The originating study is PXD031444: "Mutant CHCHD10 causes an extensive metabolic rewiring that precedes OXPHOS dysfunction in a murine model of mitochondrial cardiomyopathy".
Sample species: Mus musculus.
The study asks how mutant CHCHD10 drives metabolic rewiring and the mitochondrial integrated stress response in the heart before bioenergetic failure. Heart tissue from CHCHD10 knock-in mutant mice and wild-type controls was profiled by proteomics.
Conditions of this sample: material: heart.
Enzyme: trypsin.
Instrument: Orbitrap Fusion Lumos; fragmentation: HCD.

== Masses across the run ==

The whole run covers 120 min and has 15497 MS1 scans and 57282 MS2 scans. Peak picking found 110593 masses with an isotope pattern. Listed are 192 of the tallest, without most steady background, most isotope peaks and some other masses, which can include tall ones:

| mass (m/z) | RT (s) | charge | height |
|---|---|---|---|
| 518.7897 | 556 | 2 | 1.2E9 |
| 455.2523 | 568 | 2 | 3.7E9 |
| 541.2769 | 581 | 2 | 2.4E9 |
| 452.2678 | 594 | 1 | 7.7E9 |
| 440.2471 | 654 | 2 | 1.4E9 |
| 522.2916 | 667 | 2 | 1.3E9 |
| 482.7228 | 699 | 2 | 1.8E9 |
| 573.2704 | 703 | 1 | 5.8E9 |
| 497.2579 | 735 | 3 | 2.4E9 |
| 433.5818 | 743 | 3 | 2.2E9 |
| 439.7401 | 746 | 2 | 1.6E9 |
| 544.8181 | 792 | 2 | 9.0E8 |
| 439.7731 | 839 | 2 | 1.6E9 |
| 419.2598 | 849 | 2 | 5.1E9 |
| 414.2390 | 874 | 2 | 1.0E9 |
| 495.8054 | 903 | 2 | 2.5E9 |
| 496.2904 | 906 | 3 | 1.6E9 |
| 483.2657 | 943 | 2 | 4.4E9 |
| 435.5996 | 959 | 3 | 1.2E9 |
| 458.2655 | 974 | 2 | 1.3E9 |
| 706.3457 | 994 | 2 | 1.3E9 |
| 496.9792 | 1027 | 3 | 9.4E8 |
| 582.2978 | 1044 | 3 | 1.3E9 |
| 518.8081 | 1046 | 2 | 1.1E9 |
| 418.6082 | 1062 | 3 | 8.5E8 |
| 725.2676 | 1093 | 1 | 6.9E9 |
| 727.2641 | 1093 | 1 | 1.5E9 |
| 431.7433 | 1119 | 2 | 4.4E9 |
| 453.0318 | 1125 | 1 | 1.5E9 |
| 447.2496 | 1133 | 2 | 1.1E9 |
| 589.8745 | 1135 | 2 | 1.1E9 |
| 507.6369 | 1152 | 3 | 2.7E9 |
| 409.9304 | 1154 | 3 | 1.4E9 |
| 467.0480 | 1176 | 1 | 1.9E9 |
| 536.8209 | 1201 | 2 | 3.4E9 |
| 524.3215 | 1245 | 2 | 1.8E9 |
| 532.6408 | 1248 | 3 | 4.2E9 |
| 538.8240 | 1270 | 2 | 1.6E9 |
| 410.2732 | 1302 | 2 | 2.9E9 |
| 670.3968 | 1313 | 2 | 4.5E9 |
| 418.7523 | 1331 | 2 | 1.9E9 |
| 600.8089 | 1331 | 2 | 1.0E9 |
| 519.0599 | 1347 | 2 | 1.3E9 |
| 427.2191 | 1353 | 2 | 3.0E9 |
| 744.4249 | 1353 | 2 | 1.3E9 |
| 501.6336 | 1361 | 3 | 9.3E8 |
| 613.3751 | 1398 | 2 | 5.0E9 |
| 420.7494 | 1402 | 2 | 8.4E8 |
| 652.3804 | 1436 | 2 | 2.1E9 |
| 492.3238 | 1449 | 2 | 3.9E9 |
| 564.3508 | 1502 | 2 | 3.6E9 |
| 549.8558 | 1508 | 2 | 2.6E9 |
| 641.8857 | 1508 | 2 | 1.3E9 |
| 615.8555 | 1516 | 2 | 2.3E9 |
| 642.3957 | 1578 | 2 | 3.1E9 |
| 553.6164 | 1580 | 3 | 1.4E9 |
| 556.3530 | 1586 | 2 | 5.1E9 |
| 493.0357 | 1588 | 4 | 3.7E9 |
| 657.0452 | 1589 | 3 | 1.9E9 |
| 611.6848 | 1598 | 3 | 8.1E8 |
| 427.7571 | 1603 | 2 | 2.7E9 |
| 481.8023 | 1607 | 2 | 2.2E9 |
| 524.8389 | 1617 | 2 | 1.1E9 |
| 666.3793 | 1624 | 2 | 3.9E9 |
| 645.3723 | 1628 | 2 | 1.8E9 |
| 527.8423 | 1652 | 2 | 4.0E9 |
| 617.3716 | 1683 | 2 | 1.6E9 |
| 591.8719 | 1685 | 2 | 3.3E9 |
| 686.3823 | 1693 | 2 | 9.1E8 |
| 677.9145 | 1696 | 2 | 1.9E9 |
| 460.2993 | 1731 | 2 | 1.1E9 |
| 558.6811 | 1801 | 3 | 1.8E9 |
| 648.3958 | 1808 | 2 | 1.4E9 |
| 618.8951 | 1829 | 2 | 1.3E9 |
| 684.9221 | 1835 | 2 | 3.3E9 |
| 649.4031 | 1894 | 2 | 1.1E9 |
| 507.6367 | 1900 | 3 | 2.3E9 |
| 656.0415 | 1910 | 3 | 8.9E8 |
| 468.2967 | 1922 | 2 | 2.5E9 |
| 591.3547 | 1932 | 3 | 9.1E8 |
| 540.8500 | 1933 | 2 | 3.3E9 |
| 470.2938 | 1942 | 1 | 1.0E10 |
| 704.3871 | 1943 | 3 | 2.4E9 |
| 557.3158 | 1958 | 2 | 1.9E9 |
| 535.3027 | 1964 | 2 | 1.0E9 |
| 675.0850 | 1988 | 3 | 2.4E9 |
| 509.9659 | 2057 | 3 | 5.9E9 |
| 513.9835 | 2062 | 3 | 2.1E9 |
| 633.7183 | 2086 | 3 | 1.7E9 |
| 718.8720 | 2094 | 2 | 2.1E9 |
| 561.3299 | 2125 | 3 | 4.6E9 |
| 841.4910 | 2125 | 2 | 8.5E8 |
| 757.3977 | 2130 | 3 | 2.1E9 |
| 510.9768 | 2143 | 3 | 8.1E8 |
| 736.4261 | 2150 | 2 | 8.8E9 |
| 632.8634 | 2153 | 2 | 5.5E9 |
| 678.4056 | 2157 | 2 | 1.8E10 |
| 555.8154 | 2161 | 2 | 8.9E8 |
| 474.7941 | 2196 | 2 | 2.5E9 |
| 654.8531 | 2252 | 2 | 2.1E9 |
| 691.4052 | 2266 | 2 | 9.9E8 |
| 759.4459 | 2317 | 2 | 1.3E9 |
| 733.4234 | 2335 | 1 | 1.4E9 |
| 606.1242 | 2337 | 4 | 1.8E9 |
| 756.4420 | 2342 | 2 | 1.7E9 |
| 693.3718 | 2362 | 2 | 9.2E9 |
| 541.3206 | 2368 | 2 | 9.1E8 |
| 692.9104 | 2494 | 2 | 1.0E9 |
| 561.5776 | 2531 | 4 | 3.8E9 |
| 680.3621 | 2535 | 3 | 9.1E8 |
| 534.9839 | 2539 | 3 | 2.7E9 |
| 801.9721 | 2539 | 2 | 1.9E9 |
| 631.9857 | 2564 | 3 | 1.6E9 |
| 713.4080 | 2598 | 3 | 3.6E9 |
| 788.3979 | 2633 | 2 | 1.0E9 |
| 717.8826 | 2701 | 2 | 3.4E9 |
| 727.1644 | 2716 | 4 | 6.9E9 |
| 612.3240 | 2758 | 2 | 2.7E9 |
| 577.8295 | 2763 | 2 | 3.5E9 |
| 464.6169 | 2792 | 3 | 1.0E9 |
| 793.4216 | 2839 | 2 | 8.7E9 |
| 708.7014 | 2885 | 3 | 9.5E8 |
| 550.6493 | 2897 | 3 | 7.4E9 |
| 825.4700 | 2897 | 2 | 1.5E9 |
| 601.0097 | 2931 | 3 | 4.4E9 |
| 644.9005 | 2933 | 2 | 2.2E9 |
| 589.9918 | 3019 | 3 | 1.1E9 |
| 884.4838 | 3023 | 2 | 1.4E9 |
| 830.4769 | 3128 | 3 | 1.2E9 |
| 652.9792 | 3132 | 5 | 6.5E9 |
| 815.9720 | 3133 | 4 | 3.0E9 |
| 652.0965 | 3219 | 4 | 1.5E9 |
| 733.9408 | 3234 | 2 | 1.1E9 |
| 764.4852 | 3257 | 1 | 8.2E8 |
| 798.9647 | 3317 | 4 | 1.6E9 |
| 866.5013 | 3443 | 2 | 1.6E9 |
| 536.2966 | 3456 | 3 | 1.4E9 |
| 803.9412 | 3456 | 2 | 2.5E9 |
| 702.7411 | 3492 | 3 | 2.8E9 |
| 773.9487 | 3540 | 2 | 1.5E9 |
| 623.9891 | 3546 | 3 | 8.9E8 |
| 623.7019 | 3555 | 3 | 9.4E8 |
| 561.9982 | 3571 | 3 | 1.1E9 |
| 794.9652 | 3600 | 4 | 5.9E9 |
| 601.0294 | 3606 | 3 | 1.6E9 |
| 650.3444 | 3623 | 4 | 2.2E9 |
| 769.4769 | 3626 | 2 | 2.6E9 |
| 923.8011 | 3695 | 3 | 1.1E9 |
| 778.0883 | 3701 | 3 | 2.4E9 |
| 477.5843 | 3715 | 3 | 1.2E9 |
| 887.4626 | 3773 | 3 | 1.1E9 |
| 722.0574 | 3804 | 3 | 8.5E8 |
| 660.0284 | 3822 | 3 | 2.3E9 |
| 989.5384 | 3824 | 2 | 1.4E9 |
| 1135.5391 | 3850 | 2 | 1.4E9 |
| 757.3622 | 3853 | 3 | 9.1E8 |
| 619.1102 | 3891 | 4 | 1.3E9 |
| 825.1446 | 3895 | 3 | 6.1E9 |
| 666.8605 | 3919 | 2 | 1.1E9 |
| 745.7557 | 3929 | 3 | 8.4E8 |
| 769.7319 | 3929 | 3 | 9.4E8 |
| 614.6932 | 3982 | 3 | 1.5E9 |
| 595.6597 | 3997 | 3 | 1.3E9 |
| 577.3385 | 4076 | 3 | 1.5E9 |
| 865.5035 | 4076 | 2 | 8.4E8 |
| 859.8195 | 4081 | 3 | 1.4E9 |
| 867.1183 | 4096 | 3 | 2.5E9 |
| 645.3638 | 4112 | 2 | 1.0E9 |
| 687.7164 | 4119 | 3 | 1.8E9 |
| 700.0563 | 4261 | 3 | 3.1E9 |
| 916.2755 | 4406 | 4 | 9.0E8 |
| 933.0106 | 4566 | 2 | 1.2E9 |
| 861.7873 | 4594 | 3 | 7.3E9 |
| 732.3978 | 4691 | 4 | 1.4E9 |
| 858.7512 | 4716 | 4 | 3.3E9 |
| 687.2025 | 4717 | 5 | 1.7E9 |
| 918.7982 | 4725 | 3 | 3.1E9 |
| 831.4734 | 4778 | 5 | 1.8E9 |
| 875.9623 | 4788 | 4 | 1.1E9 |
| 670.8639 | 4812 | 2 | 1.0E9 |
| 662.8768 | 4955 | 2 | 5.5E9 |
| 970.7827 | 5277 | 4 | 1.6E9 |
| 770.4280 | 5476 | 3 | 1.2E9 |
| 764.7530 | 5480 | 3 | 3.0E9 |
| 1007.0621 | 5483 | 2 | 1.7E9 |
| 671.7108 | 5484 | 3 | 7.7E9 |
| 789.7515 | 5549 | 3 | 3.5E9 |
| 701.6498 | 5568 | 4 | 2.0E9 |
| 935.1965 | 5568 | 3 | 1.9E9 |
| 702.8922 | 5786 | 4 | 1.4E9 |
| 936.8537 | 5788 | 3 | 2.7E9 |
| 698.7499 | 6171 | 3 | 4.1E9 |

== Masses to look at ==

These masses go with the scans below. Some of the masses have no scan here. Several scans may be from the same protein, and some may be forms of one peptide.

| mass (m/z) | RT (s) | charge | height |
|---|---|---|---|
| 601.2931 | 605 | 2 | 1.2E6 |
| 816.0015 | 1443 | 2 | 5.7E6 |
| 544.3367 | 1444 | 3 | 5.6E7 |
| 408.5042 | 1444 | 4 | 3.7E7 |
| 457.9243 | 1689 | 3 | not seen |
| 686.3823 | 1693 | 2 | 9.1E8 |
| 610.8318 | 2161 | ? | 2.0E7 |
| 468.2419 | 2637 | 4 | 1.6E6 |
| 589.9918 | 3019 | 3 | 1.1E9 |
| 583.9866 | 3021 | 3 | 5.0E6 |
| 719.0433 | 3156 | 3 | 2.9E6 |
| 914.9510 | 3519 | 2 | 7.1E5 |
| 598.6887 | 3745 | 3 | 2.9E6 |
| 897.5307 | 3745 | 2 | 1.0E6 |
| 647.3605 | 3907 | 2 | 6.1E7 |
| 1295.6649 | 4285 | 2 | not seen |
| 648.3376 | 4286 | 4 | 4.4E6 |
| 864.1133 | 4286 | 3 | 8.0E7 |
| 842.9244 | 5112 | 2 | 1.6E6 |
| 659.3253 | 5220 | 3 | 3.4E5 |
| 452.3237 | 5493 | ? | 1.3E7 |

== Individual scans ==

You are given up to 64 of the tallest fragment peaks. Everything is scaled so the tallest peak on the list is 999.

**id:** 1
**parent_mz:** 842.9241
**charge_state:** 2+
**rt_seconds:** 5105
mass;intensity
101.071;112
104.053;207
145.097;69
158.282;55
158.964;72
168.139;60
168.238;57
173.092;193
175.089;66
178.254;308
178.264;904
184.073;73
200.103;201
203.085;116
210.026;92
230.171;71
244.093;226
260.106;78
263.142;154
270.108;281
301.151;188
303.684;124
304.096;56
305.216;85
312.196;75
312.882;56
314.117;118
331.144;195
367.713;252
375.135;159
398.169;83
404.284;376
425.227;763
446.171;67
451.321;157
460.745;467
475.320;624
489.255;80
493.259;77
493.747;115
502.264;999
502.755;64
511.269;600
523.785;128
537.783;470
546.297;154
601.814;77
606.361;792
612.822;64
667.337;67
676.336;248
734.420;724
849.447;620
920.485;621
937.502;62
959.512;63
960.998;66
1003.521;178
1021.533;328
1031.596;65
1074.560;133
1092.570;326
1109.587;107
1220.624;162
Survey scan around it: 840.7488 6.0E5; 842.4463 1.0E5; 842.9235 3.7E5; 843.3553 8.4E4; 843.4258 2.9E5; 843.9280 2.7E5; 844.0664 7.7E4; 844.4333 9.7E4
Best candidate: [TMTpro]-VAMQDATAQMAML [0.99]
Peak labels: immonium Q (101.071), immonium M (104.053), y2 (263.142), internal TAQ (301.151), intact tag (305.216), internal AMQ (331.144), internal MQD (375.135), b1 (404.284), internal AMQD (446.171), b2 (475.320), b3 (606.361), b4 (734.420), b5 (849.447), b6 (920.485), b7-H2O (1003.521), b7 (1021.533), b8-H2O (1074.560), b8 (1092.570), b9 (1220.624)

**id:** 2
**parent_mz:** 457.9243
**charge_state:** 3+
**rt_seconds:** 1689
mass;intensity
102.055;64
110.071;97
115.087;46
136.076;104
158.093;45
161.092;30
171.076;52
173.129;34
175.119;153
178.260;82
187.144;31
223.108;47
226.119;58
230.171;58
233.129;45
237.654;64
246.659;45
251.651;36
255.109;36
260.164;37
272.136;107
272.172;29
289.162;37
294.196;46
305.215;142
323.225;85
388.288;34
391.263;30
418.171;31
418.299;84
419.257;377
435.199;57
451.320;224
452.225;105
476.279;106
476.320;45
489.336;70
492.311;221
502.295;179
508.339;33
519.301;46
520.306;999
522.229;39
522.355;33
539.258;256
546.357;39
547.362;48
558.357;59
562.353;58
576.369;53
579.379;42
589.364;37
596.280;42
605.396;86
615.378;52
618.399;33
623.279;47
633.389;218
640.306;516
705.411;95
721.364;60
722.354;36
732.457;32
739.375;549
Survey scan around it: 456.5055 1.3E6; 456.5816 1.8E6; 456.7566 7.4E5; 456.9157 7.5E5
Best candidate: [TMTpro]-NTIVTSYNR [0.99]
Peak labels: immonium Y (136.076), y1-NH3 (158.093), y1 (175.119), y2-NH3 (272.136), y2 (289.162), intact tag (305.215), a1 (391.263), b1 (419.257), y3-NH3 (435.199), y3 (452.225), a2 (492.311), b2-H2O (502.295), b2 (520.306), y4-NH3 (522.229), y4 (539.258), a3 (605.396), b3-H2O (615.378), y5-NH3 (623.279), b3 (633.389), y5 (640.306), y6-H2O (721.364), y6-NH3 (722.354), b4 (732.457), y6 (739.375)

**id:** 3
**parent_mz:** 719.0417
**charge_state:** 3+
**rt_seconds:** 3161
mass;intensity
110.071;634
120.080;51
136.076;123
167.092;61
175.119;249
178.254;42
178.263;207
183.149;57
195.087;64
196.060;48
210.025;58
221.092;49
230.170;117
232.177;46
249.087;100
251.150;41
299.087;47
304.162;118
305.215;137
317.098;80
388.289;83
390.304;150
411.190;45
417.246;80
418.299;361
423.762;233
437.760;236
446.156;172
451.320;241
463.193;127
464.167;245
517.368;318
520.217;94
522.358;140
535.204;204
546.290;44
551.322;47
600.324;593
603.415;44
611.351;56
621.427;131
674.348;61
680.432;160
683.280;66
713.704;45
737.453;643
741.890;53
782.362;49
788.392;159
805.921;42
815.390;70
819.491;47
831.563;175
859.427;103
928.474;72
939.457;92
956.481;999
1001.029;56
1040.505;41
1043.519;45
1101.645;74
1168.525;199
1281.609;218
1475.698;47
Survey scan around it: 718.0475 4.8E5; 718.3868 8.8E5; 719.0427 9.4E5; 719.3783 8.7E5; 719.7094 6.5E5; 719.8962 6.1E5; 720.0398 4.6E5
Best candidate: [TMTpro]-IVYGHLD[Dehydrated]DPANQEIER [0.50]; alternatively [TMTpro]-IVYGHLDD[Dehydrated]PANQEIER [0.40]
Peak labels for the leading candidate: immonium H (110.071), immonium Y (136.076), internal GH-CO (167.092), y1 (175.119), internal GH (195.087), internal YG (221.092), internal HL (251.150), y2 (304.162), intact tag (305.215), a1 (390.304), y3 (417.246), b1 (418.299), b5^2+ (437.760), internal HLD[Dehydrated]D (463.193), b2 (517.368), y4 (546.290), b8^2+ (600.324), y5 (674.348), b3 (680.432), b4 (737.453), y6 (788.392), y7 (859.427), y8-NH3 (939.457), y8 (956.481), y10 (1168.525), y11 (1281.609), y13 (1475.698)

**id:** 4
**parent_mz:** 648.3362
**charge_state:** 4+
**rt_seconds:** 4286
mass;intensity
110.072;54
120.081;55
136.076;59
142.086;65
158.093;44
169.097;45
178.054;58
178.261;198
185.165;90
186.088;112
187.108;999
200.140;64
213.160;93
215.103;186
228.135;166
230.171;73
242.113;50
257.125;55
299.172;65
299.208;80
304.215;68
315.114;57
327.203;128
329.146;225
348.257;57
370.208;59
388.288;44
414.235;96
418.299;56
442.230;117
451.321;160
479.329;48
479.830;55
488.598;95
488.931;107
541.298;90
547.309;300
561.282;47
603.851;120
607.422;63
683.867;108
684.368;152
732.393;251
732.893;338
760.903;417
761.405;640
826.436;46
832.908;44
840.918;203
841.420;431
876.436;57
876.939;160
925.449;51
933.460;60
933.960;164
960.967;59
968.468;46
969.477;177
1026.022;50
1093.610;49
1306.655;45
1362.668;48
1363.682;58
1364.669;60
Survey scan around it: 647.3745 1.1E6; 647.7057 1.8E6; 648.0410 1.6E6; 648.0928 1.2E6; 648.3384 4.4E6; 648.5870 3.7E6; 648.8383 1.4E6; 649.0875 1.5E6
Best candidate: DVGGIVLANAC[Carbamidomethyl]GPC[Carbamidomethyl]IGQWDRK[TMTpro] [0.99]
Peak labels: internal AN-CO (158.093), internal IV-CO (185.165), internal AN (186.088), a2 (187.108), internal IV (213.160), b2 (215.103), internal GGI (228.135), internal ANA (257.125), internal LAN (299.172), y2^2+ (304.215), internal C[Carbamidomethyl]GP (315.114), internal VGGI (327.203), b4 (329.146), internal LANA (370.208), a5 (414.235), b5 (442.230), y1 (451.321), y9^3+ (488.598), y9^3+ 13C (488.931), b6 (541.298), y6^2+ (547.309), y7^2+ (603.851), y2 (607.422), y8^2+ (683.867), y8^2+ 13C (684.368), y9^2+ (732.393), y9^2+ 13C (732.893), y10^2+ (760.903), y10^2+ 13C (761.405), y11^2+ (840.918), y12^2+ (876.436), y13^2+ (933.460), y6 (1093.610)

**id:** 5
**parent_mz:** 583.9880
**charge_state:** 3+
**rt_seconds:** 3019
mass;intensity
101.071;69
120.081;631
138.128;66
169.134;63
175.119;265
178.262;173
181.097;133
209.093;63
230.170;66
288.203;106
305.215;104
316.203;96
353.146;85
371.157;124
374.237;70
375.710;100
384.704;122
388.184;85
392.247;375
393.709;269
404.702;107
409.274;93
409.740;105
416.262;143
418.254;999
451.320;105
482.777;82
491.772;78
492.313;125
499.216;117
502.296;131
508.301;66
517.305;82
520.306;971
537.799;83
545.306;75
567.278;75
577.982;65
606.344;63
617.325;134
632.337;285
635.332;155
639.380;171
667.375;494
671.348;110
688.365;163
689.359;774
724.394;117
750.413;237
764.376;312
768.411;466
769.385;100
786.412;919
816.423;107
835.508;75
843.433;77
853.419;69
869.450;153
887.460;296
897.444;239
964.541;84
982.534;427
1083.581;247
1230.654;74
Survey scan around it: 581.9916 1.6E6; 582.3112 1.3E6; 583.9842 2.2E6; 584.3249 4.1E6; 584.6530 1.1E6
Best candidate: [TMTpro]-SQFTIT[Dehydrated]PGSEQIR [0.70]; alternatively [TMTpro]-SQFT[Dehydrated]ITPGSEQIR [0.10]
Peak labels for the leading candidate: immonium Q (101.071), immonium F (120.081), y1 (175.119), internal T[Dehydrated]P (181.097), y2 (288.203), intact tag (305.215), internal PGSE (371.157), y7-H2O^2+ (384.704), b1 (392.247), y7^2+ (393.709), y3 (416.262), y9^2+ (491.772), a2 (492.313), internal PGSEQ (499.216), b2-H2O (502.296), b2 (520.306), y4 (545.306), precursor-H2O^3+ (577.982), y5 (632.337), a3 (639.380), b3 (667.375), y6-H2O (671.348), y6 (689.359), b4-H2O (750.413), y7-NH3 (769.385), y7 (786.412), y8 (869.450), b6 (964.541), y9 (982.534), y10 (1083.581), y11 (1230.654)

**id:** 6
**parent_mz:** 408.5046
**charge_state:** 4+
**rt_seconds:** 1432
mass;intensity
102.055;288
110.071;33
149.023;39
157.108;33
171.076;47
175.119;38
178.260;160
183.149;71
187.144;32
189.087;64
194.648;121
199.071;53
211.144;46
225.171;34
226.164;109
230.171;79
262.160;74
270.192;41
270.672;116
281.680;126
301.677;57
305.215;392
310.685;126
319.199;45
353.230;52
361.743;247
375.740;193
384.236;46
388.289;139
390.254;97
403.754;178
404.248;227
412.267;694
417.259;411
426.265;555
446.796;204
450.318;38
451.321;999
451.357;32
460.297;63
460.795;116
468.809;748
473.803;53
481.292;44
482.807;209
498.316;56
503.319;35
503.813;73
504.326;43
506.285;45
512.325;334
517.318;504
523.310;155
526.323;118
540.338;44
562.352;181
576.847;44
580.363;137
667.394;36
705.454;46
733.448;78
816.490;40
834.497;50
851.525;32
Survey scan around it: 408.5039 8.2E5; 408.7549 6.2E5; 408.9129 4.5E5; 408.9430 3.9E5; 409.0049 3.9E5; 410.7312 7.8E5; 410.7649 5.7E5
Best candidate: RLNRPLTLSEK[TMTpro] [0.99]
Peak labels: immonium E (102.055), internal PL-CO (183.149), internal PL (211.144), y1^2+ (226.164), b4-NH3^2+ (262.160), b2 (270.192), b4^2+ (270.672), y2-H2O^2+ (281.680), intact tag (305.215), b5-NH3^2+ (310.685), b5^2+ (319.199), b6^2+ (375.740), b3 (384.236), precursor-NH3^4+ (404.248), b7-H2O^2+ (417.259), b7^2+ (426.265), y1 (451.321), b8-H2O^2+ (473.803), internal LNRP (481.292), b8^2+ (482.807), b9-H2O^2+ (517.318), b4-NH3 (523.310), b9^2+ (526.323), b4 (540.338), y2-H2O (562.352), y2 (580.363), y3 (667.394), b6-NH3 (733.448), b7-NH3 (834.497), b7 (851.525)

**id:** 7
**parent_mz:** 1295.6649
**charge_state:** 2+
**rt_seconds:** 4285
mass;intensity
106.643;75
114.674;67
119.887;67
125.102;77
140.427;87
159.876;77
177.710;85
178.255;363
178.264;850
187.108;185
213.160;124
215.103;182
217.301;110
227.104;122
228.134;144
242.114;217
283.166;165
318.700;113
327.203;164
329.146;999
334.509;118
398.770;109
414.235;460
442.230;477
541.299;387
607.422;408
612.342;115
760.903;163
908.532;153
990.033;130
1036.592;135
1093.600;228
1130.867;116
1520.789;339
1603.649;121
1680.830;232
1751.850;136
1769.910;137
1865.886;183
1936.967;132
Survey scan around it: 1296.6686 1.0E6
Same neutral mass as scan 4, at another charge and at about the same time. Recurring here: scan 4's b2, b4, b5, b6, y2, y6 and y10^2+.
Best candidate: DVGGIVLANAC[Carbamidomethyl]GPC[Carbamidomethyl]IGQWDRK[TMTpro] [0.99]
Peak labels: a2 (187.108), internal IV (213.160), b2 (215.103), internal GGI (228.134), internal VGGI (327.203), b4 (329.146), a5 (414.235), b5 (442.230), b6 (541.299), y2 (607.422), y10^2+ (760.903), y4 (908.532), y5 (1036.592), y6 (1093.600), y10 (1520.789), y11 (1680.830), y12 (1751.850), y13 (1865.886), y14 (1936.967)

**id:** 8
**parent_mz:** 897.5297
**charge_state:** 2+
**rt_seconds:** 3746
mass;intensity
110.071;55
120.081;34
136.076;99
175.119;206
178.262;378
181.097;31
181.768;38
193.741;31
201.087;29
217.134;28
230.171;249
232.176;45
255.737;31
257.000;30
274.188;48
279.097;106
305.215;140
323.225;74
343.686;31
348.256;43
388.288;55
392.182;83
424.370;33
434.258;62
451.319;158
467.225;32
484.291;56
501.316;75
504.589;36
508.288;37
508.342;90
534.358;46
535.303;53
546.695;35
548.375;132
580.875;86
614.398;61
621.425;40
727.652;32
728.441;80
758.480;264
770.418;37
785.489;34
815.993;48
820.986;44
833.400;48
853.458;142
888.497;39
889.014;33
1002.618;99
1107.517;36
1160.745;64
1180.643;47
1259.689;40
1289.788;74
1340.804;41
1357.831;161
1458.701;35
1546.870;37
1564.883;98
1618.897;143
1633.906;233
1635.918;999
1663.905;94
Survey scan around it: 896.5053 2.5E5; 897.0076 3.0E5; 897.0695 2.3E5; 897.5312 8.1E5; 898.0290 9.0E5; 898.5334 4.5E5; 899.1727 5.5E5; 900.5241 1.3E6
Best candidate: YDLLEK[TMTpro]NINIVR [0.99]
Peak labels: immonium Y (136.076), y1 (175.119), y2 (274.188), b2 (279.097), intact tag (305.215), b3 (392.182), y4-NH3 (484.291), y4 (501.316), y7^2+ (580.875), y5 (614.398), y6 (728.441), y10^2+ (758.480), y11^2+ (815.993), precursor-NH3^2+ (889.014), y7 (1160.745), b7 (1180.643), y8 (1289.788)

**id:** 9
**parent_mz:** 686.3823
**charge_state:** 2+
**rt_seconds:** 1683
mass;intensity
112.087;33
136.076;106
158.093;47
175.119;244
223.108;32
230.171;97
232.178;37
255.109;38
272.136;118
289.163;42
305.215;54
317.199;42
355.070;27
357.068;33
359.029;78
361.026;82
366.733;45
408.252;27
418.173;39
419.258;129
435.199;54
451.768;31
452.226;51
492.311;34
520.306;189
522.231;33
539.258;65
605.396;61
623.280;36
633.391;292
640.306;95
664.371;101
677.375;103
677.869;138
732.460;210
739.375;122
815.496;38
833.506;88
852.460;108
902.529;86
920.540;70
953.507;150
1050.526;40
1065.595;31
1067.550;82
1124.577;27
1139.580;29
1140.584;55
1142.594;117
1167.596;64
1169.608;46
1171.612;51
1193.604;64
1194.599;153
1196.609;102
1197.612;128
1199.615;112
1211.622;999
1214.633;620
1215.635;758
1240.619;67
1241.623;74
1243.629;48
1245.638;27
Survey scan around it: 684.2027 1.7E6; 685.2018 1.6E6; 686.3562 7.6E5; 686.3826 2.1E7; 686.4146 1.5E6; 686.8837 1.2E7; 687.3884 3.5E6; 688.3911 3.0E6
Same neutral mass as scan 2, at another charge and at about the same time. The peaks in common include that scan's b3, b4, y1, y2, y3, y4, y5 and y6.
Best candidate: [TMTpro]-NTIVTSYNR [0.99]
Peak labels: immonium R-NH3 (112.087), immonium Y (136.076), y1-NH3 (158.093), y1 (175.119), y2-NH3 (272.136), y2 (289.163), intact tag (305.215), b1 (419.258), y3-NH3 (435.199), y3 (452.226), a2 (492.311), b2 (520.306), y4-NH3 (522.231), y4 (539.258), a3 (605.396), y5-NH3 (623.280), b3 (633.391), y5 (640.306), precursor-H2O^2+ (677.375), precursor-NH3^2+ (677.869), b4 (732.460), y6 (739.375), b5-H2O (815.496), b5 (833.506), y7 (852.460), b6-H2O (902.529), b6 (920.540), y8 (953.507), b7-H2O (1065.595)

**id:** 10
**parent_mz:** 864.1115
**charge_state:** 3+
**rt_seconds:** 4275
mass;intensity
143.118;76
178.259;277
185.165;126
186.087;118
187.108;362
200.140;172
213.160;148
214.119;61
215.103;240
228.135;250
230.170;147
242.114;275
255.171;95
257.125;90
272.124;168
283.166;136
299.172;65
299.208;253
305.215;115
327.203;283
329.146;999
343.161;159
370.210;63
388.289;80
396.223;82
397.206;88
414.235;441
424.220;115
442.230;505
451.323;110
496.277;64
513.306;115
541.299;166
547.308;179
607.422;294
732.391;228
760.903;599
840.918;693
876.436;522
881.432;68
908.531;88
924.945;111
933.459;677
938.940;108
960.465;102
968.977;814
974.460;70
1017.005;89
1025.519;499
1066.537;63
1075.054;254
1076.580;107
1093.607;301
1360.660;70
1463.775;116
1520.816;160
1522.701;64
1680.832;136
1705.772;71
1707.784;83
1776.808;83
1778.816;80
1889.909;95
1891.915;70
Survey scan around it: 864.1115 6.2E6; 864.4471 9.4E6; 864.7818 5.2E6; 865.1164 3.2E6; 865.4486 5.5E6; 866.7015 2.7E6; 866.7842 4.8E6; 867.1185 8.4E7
The same neutral mass as scan 7, in a different charge state and at about the same time. Recurring here: scan 7's b4, b5, b6, y2, y4, y6, y10^2+ and y11.
Best candidate: DVGGIVLANAC[Carbamidomethyl]GPC[Carbamidomethyl]IGQWDRK[TMTpro] [0.99]
Peak labels: internal IV-CO (185.165), internal AN (186.087), a2 (187.108), internal IV (213.160), internal VGG (214.119), b2 (215.103), internal GGI (228.135), internal ANA (257.125), b3 (272.124), internal LAN (299.172), intact tag (305.215), internal VGGI (327.203), b4 (329.146), internal LANA (370.210), a5 (414.235), b5-H2O (424.220), b5 (442.230), y1 (451.323), a6 (513.306), b6 (541.299), y6^2+ (547.308), y2 (607.422), y9^2+ (732.391), y10^2+ (760.903), y11^2+ (840.918), y12^2+ (876.436), y4 (908.531), y13-NH3^2+ (924.945), y13^2+ (933.459), y14-NH3^2+ (960.465), y14^2+ (968.977), y15-NH3^2+ (1017.005), y15^2+ (1025.519), y16-NH3^2+ (1066.537), y16^2+ (1075.054), y6-NH3 (1076.580), y6 (1093.607), y9 (1463.775), y11 (1680.832)

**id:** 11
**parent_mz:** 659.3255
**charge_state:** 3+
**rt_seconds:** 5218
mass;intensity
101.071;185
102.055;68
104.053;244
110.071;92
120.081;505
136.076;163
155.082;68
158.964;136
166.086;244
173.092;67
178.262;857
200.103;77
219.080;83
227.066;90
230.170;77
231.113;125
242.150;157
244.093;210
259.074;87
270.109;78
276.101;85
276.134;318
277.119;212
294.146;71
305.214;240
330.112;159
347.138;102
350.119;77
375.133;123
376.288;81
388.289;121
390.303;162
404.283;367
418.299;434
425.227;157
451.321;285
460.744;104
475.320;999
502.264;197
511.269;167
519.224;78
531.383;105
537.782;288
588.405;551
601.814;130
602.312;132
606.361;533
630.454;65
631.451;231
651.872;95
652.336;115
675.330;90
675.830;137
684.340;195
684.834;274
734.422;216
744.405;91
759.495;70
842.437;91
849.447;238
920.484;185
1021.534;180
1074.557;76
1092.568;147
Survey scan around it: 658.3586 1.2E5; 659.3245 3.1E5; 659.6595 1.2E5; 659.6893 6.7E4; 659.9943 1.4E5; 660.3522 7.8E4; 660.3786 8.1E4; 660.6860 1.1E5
Relative to scan 1, the neutral mass is about 291.12 Da heavier. Recurring here: scan 1's b1, b2, b3, b4, b5, b6, b7 and b8.
Best candidate: [TMTpro]-VAMQDATAQM[Oxidation]AMLQF [0.90]; alternatively [TMTpro]-VAMQDATAQMAM[Oxidation]LQF [0.10]
Peak labels for the leading candidate: immonium Q (101.071), immonium M (104.053), immonium F (120.081), y1 (166.086), y2-H2O (276.134), y2-NH3 (277.119), y2 (294.146), intact tag (305.214), internal AQM[Oxidation] (347.138), internal M[Oxidation]AM (350.119), internal MQD (375.133), a1 (376.288), b1 (404.283), b2 (475.320), b3 (606.361), b4 (734.422), b5 (849.447), b6 (920.484), b7 (1021.534), b8-H2O (1074.557), b8 (1092.568)

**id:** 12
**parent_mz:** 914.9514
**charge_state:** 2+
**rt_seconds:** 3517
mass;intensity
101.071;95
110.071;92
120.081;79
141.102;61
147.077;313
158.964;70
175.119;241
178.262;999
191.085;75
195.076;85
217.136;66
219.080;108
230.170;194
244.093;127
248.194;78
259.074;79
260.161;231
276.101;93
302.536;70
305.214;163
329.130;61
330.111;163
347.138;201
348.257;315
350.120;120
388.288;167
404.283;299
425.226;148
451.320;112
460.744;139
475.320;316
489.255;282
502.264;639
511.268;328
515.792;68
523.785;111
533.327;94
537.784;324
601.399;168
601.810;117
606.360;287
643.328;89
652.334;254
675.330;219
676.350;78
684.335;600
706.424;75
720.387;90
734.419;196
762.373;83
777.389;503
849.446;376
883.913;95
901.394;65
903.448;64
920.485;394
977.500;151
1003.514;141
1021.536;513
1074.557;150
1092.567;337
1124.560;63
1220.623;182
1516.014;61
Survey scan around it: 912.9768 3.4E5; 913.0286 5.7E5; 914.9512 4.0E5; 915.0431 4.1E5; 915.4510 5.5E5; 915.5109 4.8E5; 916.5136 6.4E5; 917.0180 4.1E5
Against scan 11, the neutral mass is about 147.07 Da lighter. Shared peaks include that scan's b1, b2, b3, b4, b5, b6, b7 and b8. Shifted by that mass: that scan's y2 to 147.077 (y1 here).
Best candidate: [TMTpro]-VAMQDATAQM[Oxidation]AMLQ [0.90]; alternatively [TMTpro]-VAMQDATAQMAM[Oxidation]LQ [0.05]
Peak labels for the leading candidate: immonium Q (101.071), y1 (147.077), y2 (260.161), intact tag (305.214), internal AQM[Oxidation] (347.138), internal M[Oxidation]AM (350.120), b1 (404.283), b2 (475.320), b3 (606.360), a4 (706.424), b4 (734.419), b5 (849.446), b6-NH3 (903.448), b6 (920.485), b7-H2O (1003.514), b7 (1021.536), b8-H2O (1074.557), b8 (1092.567), b9 (1220.623)

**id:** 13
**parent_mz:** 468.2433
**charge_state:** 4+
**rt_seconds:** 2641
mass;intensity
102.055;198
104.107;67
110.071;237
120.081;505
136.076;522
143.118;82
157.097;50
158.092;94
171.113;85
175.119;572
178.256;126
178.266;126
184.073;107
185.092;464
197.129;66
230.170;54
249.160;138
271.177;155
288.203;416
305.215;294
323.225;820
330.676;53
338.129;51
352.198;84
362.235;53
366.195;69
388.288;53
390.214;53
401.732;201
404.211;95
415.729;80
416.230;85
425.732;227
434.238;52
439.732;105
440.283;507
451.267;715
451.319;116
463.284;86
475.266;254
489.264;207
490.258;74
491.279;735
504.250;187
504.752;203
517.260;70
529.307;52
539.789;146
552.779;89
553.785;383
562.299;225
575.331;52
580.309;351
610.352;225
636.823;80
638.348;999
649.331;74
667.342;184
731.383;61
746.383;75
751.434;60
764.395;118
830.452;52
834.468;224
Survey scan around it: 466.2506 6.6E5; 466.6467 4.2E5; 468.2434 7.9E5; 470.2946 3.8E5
Best candidate: [TMTpro]-VAMSHFEPSEYIR [0.99]
Peak labels: immonium E (102.055), immonium H (110.071), immonium F (120.081), immonium Y (136.076), y1-NH3 (158.092), y1 (175.119), y2-NH3 (271.177), y2 (288.203), intact tag (305.215), b5^2+ (415.729), b5^2+ 13C (416.230), y3-NH3 (434.238), y3 (451.267), b6^2+ (489.264), b7^2+ (553.785), y4-H2O (562.299), y4 (580.309), b9-H2O^2+ (636.823), y5-H2O (649.331), y5 (667.342), y6-H2O (746.383), y6 (764.395), b5 (830.452)

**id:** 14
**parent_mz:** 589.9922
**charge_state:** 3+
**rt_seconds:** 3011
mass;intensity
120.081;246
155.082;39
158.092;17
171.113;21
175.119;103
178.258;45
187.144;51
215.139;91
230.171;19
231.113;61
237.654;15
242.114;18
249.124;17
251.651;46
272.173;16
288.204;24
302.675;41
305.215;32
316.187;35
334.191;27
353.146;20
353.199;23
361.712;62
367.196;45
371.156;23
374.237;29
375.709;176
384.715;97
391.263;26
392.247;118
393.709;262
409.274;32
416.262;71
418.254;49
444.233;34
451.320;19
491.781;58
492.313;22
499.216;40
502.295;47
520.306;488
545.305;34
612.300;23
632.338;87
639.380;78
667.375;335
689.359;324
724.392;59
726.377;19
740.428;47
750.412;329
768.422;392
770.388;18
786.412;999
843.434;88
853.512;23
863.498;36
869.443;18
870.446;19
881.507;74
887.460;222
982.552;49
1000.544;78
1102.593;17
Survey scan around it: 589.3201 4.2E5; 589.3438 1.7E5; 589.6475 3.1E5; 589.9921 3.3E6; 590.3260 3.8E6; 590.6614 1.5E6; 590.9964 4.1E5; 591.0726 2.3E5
Best candidate: [TMTpro]-SQFTITPGSEQIR [0.99]
Peak labels: immonium F (120.081), internal PG (155.082), y1-NH3 (158.092), y1 (175.119), internal TI-CO (187.144), internal TI (215.139), internal FT-H2O (231.113), internal PGS (242.114), internal FT (249.124), y2 (288.204), intact tag (305.215), internal TIT (316.187), internal PGSE (371.156), b1 (392.247), y7^2+ (393.709), y3 (416.262), y8^2+ (444.233), a2 (492.313), internal PGSEQ (499.216), b2-H2O (502.295), b2 (520.306), y4 (545.305), internal PGSEQI (612.300), y5 (632.338), a3 (639.380), b3 (667.375), y6 (689.359), a4 (740.428), b4-H2O (750.412), b4 (768.422), y7 (786.412), a5 (853.512), b5-H2O (863.498), y8-H2O (869.443), y8-H2O 13C (870.446), b5 (881.507), y8 (887.460), b6 (982.552), y9 (1000.544)

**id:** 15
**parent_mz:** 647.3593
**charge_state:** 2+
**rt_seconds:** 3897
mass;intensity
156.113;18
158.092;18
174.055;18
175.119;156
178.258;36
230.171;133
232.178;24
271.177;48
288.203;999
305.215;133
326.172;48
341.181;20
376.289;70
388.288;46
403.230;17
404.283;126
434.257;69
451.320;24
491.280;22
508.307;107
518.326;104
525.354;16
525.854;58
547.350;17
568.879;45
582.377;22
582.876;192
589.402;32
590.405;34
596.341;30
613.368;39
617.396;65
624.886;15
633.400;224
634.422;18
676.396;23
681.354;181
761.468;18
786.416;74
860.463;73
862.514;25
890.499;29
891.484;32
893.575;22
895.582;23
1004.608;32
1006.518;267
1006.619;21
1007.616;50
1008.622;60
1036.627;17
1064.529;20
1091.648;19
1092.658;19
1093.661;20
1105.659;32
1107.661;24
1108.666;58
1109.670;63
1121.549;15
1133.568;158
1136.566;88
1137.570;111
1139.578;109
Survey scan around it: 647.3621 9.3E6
Best candidate: [TMTpro]-EGW[Trp->Kynurenin]PLDIR [0.90]
Peak labels: y1-NH3 (158.092), y1 (175.119), y2-NH3 (271.177), y2 (288.203), intact tag (305.215), internal PLD (326.172), y3 (403.230), b1 (434.257), b2 (491.280), y5-NH3 (596.341), y5 (613.368), b3 (681.354), y6-NH3 (786.416), y7 (860.463), b5 (891.484), b6 (1006.518)

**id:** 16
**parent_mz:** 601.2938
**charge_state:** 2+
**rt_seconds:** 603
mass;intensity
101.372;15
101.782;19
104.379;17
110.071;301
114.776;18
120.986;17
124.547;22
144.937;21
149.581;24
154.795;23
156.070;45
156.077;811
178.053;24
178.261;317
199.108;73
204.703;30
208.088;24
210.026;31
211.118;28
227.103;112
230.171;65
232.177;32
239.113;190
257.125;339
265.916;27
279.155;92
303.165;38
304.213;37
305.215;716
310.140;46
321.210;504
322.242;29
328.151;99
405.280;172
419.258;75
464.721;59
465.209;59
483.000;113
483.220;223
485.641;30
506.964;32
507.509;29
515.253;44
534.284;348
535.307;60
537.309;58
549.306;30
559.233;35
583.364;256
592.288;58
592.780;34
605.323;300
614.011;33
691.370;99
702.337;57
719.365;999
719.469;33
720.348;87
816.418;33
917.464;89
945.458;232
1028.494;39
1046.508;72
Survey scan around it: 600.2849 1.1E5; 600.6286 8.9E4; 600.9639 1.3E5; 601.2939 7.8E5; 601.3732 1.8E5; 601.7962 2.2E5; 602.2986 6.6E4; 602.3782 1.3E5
Best candidate: [TMTpro]-NDANPETH [0.99]
Peak labels: immonium H (110.071), y1 (156.077), internal PE-CO (199.108), internal PE (227.103), y2-H2O (239.113), y2 (257.125), intact tag (305.215), internal PET-H2O (310.140), internal PET (328.151), b1 (419.258), y4-H2O (465.209), y4 (483.220), b2 (534.284), precursor-H2O^2+ (592.288), precursor-NH3^2+ (592.780), b3 (605.323), a4 (691.370), b4-NH3 (702.337), b4 (719.365), b5 (816.418), a6 (917.464), b6 (945.458), b7-H2O (1028.494), b7 (1046.508)

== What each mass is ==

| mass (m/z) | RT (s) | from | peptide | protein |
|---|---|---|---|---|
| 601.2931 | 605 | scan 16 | [TMTpro]-NDANPETH | Aco2 |
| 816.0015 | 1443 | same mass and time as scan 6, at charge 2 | RLNRPLTLSEK[TMTpro] | Aco2 |
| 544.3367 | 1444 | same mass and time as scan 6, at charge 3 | RLNRPLTLSEK[TMTpro] | Aco2 |
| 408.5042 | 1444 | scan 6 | RLNRPLTLSEK[TMTpro] | Aco2 |
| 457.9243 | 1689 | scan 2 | [TMTpro]-NTIVTSYNR | Aco2 |
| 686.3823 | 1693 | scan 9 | [TMTpro]-NTIVTSYNR | Aco2 |
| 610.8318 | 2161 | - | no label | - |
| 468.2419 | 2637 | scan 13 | [TMTpro]-VAMSHFEPSEYIR | Aco2 |
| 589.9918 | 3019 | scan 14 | [TMTpro]-SQFTITPGSEQIR | Aco2 |
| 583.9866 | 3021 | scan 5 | [TMTpro]-SQFTIT[Dehydrated]PGSEQIR (site uncertain) | Aco2 |
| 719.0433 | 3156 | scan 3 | [TMTpro]-IVYGHLD[Dehydrated]DPANQEIER (site uncertain) | Aco2 |
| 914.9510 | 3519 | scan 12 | [TMTpro]-VAMQDATAQM[Oxidation]AMLQ (site uncertain) | Aco2 |
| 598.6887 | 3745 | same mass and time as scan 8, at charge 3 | YDLLEK[TMTpro]NINIVR | Aco2 |
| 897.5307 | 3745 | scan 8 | YDLLEK[TMTpro]NINIVR | Aco2 |
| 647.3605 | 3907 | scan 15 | [TMTpro]-EGW[Trp->Kynurenin]PLDIR | Aco2 |
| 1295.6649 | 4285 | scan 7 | DVGGIVLANAC[Carbamidomethyl]GPC[Carbamidomethyl]IGQWDRK[TMTpro] | Aco2 |
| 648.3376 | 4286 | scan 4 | DVGGIVLANAC[Carbamidomethyl]GPC[Carbamidomethyl]IGQWDRK[TMTpro] | Aco2 |
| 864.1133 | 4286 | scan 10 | DVGGIVLANAC[Carbamidomethyl]GPC[Carbamidomethyl]IGQWDRK[TMTpro] | Aco2 |
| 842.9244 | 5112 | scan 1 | [TMTpro]-VAMQDATAQMAML | Aco2 |
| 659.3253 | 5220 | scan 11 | [TMTpro]-VAMQDATAQM[Oxidation]AMLQF (site uncertain) | Aco2 |
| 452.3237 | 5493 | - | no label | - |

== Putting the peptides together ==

- Scans 1, 2, 3, 4, 5, 6, 7, 8, 9, 10, 11, 12, 13, 14, 15 and 16: 12 peptides of Aconitate hydratase, mitochondrial (Aco2, Q99KI0). These scans cover residues 32-56, 58-84, 96-110, 371-378, 412-424, 438-458, 466-474 and 480-487 of its 780 residues.